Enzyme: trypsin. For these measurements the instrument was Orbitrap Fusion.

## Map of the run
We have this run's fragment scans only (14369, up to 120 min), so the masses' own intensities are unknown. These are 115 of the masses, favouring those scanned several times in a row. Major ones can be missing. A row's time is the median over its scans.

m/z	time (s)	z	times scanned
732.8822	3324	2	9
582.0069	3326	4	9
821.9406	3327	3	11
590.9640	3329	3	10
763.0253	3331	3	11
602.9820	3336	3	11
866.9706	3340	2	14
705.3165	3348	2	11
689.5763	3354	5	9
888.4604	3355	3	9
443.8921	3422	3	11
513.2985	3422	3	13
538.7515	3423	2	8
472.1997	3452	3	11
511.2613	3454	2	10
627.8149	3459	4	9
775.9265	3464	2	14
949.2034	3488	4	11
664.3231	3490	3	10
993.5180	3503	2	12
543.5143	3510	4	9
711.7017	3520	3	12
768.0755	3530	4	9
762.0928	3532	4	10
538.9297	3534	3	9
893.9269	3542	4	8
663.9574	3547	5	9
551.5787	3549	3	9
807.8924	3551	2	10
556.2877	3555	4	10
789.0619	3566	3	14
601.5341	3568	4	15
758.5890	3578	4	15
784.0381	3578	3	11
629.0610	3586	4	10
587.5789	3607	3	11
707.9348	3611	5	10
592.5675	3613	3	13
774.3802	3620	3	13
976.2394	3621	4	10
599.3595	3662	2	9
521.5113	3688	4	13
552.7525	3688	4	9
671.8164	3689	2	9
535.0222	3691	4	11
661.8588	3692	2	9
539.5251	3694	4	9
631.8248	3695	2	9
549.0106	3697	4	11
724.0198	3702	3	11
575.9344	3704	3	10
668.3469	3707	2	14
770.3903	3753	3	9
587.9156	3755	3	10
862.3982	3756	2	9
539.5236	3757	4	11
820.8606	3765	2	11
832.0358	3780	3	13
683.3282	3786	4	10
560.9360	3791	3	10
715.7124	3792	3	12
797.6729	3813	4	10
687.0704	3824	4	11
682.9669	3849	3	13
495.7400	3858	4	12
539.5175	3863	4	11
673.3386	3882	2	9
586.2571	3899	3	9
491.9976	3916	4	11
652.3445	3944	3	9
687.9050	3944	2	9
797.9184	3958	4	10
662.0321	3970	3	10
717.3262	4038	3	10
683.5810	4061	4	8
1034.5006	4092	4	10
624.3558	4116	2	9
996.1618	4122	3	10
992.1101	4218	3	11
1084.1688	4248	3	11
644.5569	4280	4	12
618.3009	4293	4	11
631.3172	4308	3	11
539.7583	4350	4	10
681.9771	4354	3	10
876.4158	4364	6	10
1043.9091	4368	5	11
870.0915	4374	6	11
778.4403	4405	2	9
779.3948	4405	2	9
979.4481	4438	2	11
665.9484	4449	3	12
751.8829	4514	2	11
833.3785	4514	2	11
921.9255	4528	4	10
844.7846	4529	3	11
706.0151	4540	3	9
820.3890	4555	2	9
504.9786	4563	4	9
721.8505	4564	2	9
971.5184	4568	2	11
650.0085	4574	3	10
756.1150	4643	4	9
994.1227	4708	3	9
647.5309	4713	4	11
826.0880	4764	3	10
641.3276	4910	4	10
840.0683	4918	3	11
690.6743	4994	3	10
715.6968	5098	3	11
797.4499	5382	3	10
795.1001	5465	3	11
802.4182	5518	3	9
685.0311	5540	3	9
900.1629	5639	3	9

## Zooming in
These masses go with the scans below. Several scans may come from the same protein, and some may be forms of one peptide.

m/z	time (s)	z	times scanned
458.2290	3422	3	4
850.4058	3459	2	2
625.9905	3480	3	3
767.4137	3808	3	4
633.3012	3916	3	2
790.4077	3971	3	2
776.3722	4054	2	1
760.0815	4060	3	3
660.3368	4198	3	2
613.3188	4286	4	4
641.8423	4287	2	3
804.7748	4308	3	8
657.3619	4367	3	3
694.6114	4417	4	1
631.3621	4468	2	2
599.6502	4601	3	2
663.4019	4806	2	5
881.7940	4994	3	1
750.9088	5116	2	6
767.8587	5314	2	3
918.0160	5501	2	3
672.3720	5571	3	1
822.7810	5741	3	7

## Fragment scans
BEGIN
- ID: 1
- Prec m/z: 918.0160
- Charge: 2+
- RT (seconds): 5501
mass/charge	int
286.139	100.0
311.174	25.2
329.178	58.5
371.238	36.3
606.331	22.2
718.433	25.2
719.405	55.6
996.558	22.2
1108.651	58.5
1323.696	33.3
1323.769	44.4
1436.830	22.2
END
Top hit: LGDILSQLYIVSC[+71.0371]VLK
Probability: 35%
Could also be: none close
Peaks accounted for:
286.139 b3
719.405 y6
1108.651 y9
1436.830 y12

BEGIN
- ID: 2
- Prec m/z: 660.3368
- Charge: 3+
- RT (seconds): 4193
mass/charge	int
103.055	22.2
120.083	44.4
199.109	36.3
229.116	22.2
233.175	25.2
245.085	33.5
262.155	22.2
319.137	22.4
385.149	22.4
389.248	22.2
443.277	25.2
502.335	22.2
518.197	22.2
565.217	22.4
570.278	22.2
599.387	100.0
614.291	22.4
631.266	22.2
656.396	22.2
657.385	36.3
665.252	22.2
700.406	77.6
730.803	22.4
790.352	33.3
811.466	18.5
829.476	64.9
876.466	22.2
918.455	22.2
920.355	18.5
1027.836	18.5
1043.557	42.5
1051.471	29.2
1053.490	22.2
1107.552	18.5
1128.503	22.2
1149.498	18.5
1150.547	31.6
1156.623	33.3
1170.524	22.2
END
Top hit: FLDENGFLDVETPILTR
Probability: 90%
Could also be: none close
Peaks accounted for:
120.083 immonium F
319.137 internal NGF
389.248 y3
502.335 y4
599.387 y5
811.466 y7-H2O
829.476 y7
1043.557 y9
1051.471 b9
1150.547 b10

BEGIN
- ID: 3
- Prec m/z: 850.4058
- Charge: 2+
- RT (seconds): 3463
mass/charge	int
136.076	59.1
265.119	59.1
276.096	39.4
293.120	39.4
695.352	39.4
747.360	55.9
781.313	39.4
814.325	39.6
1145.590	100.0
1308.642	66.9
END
Top hit: YEVYGLDIGSDAIER
Probability: 60%
Could also be: none close
Peaks accounted for:
136.076 immonium Y
265.119 a2
695.352 y13-H2O 2+
747.360 y7
1145.590 y11
1308.642 y12

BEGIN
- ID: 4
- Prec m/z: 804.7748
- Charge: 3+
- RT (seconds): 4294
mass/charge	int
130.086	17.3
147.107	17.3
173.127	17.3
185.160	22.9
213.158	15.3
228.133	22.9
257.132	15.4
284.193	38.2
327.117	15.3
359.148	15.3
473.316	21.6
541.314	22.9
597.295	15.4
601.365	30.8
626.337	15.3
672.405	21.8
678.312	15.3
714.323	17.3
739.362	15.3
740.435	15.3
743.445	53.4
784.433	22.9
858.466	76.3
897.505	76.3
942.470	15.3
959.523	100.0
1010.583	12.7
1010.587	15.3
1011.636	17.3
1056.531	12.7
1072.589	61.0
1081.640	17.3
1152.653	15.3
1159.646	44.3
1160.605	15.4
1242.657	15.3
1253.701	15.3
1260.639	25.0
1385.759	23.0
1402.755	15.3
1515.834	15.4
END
Top hit: VLAESGLNIIAATSLTDAAQQVVK
Probability: 99%
Could also be: none close
Peaks accounted for:
130.086 y1-NH3
173.127 y3 2+
213.158 b2
228.133 internal LN
284.193 b3
473.316 y4
601.365 y5
672.405 y6
743.445 y7
784.433 b8
858.466 y8
897.505 b9
959.523 y9
1010.587 b10
1072.589 y10
1081.640 b11
1152.653 b12
1159.646 y11
1242.657 y12-H2O
1253.701 b13
1402.755 y14
1515.834 y15

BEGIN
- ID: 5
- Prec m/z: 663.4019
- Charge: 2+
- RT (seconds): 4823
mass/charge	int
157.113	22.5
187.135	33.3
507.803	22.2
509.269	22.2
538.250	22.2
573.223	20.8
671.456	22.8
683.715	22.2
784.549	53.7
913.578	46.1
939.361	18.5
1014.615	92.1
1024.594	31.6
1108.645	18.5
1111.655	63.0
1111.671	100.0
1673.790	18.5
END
Top hit: LTPTELLNALLK
Probability: 90%
Could also be: none close
Peaks accounted for:
671.456 y6
913.578 y8
1014.615 y9
1111.671 y10

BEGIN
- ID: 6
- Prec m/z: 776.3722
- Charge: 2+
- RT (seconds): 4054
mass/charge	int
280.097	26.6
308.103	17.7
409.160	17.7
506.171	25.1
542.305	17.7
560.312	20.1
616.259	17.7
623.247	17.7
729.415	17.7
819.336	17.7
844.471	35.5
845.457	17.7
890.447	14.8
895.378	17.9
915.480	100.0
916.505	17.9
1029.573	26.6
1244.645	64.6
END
Top hit: C[+57.0215]FTDIADGIEALAR
Probability: 90%
Could also be: none close
Peaks accounted for:
308.103 b2
409.160 b3
506.171 b4-H2O
729.415 y7
915.480 y9
1244.645 y12

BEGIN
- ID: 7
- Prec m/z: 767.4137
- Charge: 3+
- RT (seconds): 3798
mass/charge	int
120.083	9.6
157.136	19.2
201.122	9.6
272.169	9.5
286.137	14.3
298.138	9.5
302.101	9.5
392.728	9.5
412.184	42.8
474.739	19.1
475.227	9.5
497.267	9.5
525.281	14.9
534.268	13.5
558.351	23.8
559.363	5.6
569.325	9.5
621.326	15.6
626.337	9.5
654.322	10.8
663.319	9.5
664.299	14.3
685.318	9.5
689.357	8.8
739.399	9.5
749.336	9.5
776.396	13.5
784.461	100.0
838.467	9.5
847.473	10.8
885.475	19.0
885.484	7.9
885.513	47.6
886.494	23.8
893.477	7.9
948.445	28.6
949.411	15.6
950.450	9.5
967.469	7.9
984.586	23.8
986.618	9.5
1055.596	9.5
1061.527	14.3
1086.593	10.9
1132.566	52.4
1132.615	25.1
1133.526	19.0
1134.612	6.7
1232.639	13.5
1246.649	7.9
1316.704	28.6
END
Top hit: AIPDHLAELGDLAVTPEANIIK
Probability: 90%
Could also be: none close
Peaks accounted for:
157.136 a2
298.138 internal PEA
392.728 y7 2+
412.184 internal PEAN
534.268 b5
558.351 y5
784.461 y7
885.513 y8
984.586 y9
1055.596 y10
1132.566 b11
1316.704 b13

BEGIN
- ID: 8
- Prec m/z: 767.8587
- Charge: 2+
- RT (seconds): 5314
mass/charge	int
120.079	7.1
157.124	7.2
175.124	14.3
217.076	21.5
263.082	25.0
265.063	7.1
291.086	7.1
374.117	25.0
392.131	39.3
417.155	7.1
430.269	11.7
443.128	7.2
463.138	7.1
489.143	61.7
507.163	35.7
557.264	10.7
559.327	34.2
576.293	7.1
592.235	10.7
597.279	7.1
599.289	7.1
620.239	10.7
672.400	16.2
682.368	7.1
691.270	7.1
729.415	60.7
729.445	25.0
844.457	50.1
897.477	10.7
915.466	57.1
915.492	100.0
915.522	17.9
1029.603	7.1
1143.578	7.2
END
Relative to scan 6, this peptide measures about 17.03 Da lighter. The peaks in common include scan 6's y7 and y9. Shifted by that mass: that scan's b3 to 392.131.
Top hit: C[+39.9949]FTDIADGIEALAR
Probability: 75%
Could also be: none close
Peaks accounted for:
120.079 immonium F
263.082 a2
374.117 b3-H2O
392.131 b3
489.143 b4-H2O
507.163 b4
559.327 y5
620.239 b5
672.400 y6
691.270 b6
729.415 y7
844.457 y8
897.477 y9-H2O
915.492 y9
1143.578 y11

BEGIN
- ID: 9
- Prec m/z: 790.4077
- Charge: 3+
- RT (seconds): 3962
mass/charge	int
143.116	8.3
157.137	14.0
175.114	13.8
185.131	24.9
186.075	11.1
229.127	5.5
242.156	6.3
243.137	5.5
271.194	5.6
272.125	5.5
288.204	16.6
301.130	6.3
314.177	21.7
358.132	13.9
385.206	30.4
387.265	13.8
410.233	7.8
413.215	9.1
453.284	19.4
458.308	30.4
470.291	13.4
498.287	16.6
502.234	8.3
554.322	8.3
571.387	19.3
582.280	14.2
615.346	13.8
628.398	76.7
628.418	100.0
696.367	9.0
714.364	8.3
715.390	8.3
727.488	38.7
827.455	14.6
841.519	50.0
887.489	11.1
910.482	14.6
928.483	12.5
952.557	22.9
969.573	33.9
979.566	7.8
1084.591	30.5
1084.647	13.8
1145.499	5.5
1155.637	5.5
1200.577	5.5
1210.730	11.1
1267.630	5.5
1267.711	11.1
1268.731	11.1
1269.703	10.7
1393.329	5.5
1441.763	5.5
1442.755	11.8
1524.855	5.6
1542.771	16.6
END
Top hit: ALEALTN[+0.9840]LTGDNADQNVGIAVLR
Probability: 95%
Could also be: none close
Peaks accounted for:
157.137 a2
185.131 b2
288.204 y2
314.177 b3
358.132 internal DQN
385.206 b4
387.265 y3
458.308 y4
498.287 b5
571.387 y5
628.418 y6
696.367 b7-H2O
714.364 b7
727.488 y7
827.455 b8
841.519 y8
910.482 b9-H2O
928.483 b9
952.557 y9-NH3
969.573 y9
1084.591 y10
1155.637 y11
1267.630 b13-H2O
1269.703 y12
1441.763 y14
1542.771 y15

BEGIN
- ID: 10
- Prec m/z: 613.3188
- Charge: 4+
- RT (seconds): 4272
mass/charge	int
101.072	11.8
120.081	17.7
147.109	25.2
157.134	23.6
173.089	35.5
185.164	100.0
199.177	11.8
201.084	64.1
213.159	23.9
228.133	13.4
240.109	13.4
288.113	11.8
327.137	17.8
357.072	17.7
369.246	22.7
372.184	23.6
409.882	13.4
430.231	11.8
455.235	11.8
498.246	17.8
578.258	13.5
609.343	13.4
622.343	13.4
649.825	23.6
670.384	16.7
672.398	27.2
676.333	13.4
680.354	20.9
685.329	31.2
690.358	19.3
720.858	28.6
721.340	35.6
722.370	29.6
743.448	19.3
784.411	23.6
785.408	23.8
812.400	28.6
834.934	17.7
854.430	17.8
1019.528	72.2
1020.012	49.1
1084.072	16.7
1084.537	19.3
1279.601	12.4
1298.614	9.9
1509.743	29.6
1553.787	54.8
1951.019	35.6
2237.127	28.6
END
Top hit: VLAESGLNIIAATSLTDAAQQVVK with a calcium ion in place of two protons (+37.947 Da) (unlocalised)
Probability: 40%
Could also be: none close
Peaks accounted for:
101.072 immonium Q
185.164 a2
213.159 b2
649.825 y12 2+
670.384 b7
672.398 y6
676.333 y13-H2O 2+
685.329 y13 2+
720.858 y14 2+
743.448 y7
784.411 b8
785.408 b8 M+1
1019.528 y20 2+
1298.614 y12
1553.787 y15
1951.019 y19

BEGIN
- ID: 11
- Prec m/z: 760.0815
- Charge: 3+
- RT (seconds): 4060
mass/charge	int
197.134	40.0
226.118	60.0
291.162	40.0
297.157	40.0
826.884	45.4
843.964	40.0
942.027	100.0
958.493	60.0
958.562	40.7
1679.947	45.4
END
Top hit: AGPAVPVNFLRPIIQADLDSGK
Probability: 60%
Could also be: none close
Peaks accounted for:
226.118 b3
291.162 y3
297.157 b4
843.964 y15 2+
942.027 y17 2+

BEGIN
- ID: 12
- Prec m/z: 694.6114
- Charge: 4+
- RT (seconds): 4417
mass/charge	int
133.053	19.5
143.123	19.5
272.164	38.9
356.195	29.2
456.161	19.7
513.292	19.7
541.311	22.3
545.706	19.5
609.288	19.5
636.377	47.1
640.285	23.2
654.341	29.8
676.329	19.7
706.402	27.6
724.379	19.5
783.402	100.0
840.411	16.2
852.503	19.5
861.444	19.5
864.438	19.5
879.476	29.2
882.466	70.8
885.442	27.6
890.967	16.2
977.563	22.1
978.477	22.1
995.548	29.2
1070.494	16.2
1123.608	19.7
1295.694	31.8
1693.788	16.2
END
Top hit: LGTPATINQVLDQETAQLVAEELGHK
Probability: 60%
Could also be: none close
Peaks accounted for:
272.164 b3
356.195 internal INQ
636.377 b7-H2O
783.402 y7
882.466 y8
890.967 y16 2+
995.548 b10
1123.608 y10
1295.694 y12

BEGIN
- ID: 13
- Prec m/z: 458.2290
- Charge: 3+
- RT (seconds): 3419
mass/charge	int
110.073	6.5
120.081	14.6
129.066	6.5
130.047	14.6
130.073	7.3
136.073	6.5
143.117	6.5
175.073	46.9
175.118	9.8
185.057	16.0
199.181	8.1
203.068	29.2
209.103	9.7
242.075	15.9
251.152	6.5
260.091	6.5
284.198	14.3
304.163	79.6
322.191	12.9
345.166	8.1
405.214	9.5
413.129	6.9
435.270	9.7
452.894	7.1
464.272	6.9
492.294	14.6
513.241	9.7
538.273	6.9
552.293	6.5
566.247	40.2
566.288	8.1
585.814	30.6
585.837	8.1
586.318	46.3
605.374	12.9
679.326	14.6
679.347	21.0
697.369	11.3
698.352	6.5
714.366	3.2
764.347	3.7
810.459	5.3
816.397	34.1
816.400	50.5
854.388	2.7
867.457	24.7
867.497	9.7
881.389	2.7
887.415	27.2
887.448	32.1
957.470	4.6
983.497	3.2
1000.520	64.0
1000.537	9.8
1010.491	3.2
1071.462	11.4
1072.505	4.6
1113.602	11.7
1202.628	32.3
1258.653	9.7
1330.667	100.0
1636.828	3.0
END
Top hit: DSGIIAHLFDER
Probability: 99%
Could also be: none close
Peaks accounted for:
110.073 immonium H
120.081 immonium F
175.073 a2
175.118 y1
185.057 b2-H2O
203.068 b2
209.103 internal AH
242.075 b3-H2O
251.152 internal HL
260.091 b3
284.198 internal GII
304.163 y2
435.270 internal IIAH
566.247 y4
585.814 y10 2+
679.347 y5
816.400 y6
887.448 y7
983.497 y8-NH3
1000.520 y8
1113.602 y9

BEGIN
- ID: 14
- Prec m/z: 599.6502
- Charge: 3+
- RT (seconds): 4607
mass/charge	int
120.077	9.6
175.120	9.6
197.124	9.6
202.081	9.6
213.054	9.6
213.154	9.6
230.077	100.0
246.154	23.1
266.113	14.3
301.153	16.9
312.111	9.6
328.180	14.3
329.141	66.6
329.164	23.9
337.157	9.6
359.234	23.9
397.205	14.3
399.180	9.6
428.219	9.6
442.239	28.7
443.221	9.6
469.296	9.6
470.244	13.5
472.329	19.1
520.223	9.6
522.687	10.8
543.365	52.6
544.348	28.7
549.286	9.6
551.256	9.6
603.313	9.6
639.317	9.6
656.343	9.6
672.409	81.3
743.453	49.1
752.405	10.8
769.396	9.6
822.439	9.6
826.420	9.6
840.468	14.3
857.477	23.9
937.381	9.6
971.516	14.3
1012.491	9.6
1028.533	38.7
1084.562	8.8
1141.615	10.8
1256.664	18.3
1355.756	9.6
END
Top hit: DNVIVDLGNNAEALLAR
Probability: 99%
Could also be: none close
Peaks accounted for:
175.120 y1
202.081 a2
213.054 b2-NH3
230.077 b2
246.154 y2
301.153 a3
312.111 b3-NH3
329.141 b3
359.234 y3
472.329 y4
543.365 y5
672.409 y6
743.453 y7
769.396 b7
826.420 b8
840.468 y8-NH3
857.477 y8
971.516 y9
1028.533 y10
1141.615 y11
1256.664 y12

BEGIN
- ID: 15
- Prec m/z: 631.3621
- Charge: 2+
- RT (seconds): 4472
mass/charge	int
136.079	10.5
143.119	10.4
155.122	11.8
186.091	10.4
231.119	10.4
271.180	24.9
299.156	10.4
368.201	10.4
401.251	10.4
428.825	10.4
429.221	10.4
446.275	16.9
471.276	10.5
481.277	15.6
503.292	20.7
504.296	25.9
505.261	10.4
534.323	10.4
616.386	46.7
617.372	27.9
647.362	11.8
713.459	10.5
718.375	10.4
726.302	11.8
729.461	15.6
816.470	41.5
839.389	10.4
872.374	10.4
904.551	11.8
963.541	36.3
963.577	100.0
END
Top hit: AGGIFSILGSLAR
Probability: 90%
Could also be: none close
Peaks accounted for:
186.091 b3
446.275 y4
503.292 y5
616.386 y6
729.461 y7
816.470 b9
963.577 y9

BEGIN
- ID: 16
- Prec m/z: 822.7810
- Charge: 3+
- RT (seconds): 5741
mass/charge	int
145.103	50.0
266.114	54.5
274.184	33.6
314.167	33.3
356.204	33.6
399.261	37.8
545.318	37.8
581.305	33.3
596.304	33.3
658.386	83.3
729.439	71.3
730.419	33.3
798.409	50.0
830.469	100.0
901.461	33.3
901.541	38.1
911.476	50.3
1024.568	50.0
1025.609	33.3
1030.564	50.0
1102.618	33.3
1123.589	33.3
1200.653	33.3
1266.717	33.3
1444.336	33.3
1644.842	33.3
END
Top hit: IEALELQNLLEVAEATAIAAEVR
Probability: 90%
Could also be: none close
Peaks accounted for:
274.184 y2
314.167 b3
356.204 y7-H2O 2+
658.386 y6
729.439 y7
830.469 y8
911.476 b8
1024.568 b9
1030.564 y10
1200.653 y12
1266.717 b11

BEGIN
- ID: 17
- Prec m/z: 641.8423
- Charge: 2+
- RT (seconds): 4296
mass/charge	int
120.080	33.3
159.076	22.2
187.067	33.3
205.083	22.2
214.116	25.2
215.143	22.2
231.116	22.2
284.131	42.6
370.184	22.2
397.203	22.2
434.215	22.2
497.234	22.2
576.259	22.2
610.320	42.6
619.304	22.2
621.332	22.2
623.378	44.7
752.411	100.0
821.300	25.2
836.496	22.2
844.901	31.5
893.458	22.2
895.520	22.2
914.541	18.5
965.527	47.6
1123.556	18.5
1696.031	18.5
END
Top hit: VNPGEILIEIEG
Probability: 99%
Could also be: none close
Peaks accounted for:
205.083 y2
214.116 b2
497.234 b5
610.320 b6
623.378 internal PGEILI
836.496 b8
965.527 b9

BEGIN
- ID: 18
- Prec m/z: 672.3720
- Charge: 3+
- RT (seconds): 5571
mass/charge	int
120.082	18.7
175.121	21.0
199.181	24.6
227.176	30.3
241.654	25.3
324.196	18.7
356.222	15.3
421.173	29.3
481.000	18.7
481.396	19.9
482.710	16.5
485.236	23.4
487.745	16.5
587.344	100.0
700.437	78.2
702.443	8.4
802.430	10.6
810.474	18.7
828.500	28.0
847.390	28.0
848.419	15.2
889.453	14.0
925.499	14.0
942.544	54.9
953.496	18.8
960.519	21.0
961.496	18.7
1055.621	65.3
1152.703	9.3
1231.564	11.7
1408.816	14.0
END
Top hit: LLAEYQEILNQIGELIR
Probability: 90%
Could also be: none close
Peaks accounted for:
175.121 y1
199.181 a2
227.176 b2
356.222 internal EIL
421.173 internal EYQ
587.344 y5
700.437 y6
810.474 y7-H2O
828.500 y7
925.499 y8-NH3
942.544 y8
960.519 b8
1055.621 y9

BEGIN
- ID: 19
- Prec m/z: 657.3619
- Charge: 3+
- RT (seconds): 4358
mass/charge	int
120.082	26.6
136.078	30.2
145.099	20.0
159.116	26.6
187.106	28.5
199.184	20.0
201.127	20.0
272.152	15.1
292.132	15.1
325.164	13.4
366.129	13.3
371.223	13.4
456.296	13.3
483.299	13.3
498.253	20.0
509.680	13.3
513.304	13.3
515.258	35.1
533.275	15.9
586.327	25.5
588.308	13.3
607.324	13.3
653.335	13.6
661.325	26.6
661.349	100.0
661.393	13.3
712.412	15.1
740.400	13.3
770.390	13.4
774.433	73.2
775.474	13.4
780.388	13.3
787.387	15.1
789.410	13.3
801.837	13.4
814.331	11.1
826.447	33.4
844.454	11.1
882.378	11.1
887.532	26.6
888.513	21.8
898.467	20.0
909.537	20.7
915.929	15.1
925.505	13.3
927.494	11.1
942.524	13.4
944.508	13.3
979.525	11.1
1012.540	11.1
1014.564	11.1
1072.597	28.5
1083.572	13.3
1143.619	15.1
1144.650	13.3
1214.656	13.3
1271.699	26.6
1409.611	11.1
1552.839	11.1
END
Top hit: SVVTGAAIGAAGGALLGALTGDK
Probability: 90%
Could also be: none close
Peaks accounted for:
187.106 b2
586.327 b7
661.349 y7
774.433 y8
887.532 y9
1012.540 b13
1072.597 y12
1083.572 b14
1143.619 y13
1214.656 y14
1271.699 y15

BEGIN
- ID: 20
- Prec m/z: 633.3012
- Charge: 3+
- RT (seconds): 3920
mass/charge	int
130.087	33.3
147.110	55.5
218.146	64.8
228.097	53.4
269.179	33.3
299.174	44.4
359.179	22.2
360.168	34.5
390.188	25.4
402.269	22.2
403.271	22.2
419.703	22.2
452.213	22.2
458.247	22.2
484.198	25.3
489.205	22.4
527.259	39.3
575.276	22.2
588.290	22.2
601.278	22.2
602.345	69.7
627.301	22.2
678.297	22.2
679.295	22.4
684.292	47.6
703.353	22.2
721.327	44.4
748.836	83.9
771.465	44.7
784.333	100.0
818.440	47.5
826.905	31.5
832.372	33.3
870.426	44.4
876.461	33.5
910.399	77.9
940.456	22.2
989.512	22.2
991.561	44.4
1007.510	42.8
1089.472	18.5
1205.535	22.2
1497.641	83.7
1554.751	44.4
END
Top hit: GTSVLGLEDGLSEAEALAK with a calcium ion in place of two protons (+37.947 Da) (unlocalised)
Probability: 40%
Could also be: none close
Peaks accounted for:
130.087 y1-NH3
147.110 y1
218.146 y2
228.097 b3-H2O
402.269 y4
602.345 y6
627.301 precursor-H2O 3+
818.440 y8
826.905 y16 2+
870.426 y17 2+
910.399 b9

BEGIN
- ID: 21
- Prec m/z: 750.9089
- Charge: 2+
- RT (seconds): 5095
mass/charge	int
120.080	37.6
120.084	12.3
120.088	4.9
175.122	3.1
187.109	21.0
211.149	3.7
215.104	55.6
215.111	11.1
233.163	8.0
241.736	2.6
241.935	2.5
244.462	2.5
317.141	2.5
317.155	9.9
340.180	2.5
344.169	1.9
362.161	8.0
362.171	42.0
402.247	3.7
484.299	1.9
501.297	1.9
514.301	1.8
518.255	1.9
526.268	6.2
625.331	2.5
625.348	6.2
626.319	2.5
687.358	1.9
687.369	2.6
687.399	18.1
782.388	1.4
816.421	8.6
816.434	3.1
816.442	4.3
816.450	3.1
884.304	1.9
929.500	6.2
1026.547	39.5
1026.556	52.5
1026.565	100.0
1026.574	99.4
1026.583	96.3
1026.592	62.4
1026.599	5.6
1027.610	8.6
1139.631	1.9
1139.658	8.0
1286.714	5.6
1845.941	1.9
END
Top hit: DVFIPLEWVIGGR
Probability: 99%
Could also be: none close
Peaks accounted for:
120.080 immonium F
175.122 y1
187.109 a2
215.104 b2
215.111 y2-NH3
362.171 b3
402.247 y4
526.268 internal PLEW
625.331 internal PLEWV
687.399 y6
816.434 y7
1026.574 y9
1139.658 y10
1286.714 y11

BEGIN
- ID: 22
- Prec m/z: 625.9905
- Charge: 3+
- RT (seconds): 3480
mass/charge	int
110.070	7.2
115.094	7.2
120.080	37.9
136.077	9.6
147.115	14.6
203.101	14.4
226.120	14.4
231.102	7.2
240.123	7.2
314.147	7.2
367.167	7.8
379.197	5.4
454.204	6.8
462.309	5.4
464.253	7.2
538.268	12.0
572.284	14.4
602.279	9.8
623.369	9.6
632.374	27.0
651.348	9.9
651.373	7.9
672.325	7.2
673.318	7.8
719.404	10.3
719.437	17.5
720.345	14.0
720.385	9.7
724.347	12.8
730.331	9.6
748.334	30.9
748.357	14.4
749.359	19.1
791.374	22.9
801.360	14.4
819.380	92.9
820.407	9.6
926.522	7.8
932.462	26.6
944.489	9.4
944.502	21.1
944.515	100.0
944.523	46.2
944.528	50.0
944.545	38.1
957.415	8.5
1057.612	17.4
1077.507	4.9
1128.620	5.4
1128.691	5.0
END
Top hit: THAGSFFALPQSPQLFK
Probability: 99%
Could also be: none close
Peaks accounted for:
110.070 immonium H
120.080 immonium F
147.115 y1
226.120 internal PQ
367.167 b4
454.204 b5
464.253 y8-NH3 2+
632.374 y5
651.348 internal PQSPQL
719.404 y6
720.345 a7
730.331 b7-H2O
748.334 b7
801.360 b8-H2O
819.380 b8
926.522 y8-H2O
932.462 b9
944.523 y8
1057.612 y9
1128.620 y10

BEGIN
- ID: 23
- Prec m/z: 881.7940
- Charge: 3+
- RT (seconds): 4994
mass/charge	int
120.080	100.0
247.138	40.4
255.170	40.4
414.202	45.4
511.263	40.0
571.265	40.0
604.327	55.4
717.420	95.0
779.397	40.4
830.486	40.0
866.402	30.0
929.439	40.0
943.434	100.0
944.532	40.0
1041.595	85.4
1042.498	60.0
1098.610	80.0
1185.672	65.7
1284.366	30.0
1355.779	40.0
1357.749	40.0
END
Top hit: TLADALN[+0.9840]GADVFVGLSGPNLLSAEGLK
Probability: 90%
Could also be: none close
Peaks accounted for:
120.080 immonium F
604.327 y6
717.420 y7
830.486 y8
943.434 b10
944.532 y9
1041.595 y10
1042.498 b11
1098.610 y11
1355.779 y14

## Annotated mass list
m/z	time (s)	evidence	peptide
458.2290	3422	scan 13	DSGIIAHLFDER
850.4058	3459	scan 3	YEVYGLDIGSDAIER (uncertain)
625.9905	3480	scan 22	THAGSFFALPQSPQLFK
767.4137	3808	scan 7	AIPDHLAELGDLAVTPEANIIK
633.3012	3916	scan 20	GTSVLGLEDGLSEAEALAK plus a calcium ion in place of two protons (+37.947 Da), site not determined (only a guess)
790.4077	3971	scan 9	ALEALTN[+0.9840]LTGDNADQNVGIAVLR
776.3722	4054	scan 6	C[+57.0215]FTDIADGIEALAR
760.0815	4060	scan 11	AGPAVPVNFLRPIIQADLDSGK (uncertain)
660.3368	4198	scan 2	FLDENGFLDVETPILTR
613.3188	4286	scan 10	VLAESGLNIIAATSLTDAAQQVVK with a calcium ion in place of two protons (+37.947 Da) (unlocalised) (only a guess)
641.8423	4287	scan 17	VNPGEILIEIEG
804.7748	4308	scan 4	VLAESGLNIIAATSLTDAAQQVVK
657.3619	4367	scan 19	SVVTGAAIGAAGGALLGALTGDK
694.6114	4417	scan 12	LGTPATINQVLDQETAQLVAEELGHK (uncertain)
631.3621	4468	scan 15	AGGIFSILGSLAR
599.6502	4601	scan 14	DNVIVDLGNNAEALLAR
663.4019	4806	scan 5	LTPTELLNALLK
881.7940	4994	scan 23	TLADALN[+0.9840]GADVFVGLSGPNLLSAEGLK
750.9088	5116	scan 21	DVFIPLEWVIGGR
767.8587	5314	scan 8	C[+39.9949]FTDIADGIEALAR (uncertain)
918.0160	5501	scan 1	LGDILSQLYIVSC[+71.0371]VLK (only a guess)
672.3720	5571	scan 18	LLAEYQEILNQIGELIR
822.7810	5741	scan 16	IEALELQNLLEVAEATAIAAEVR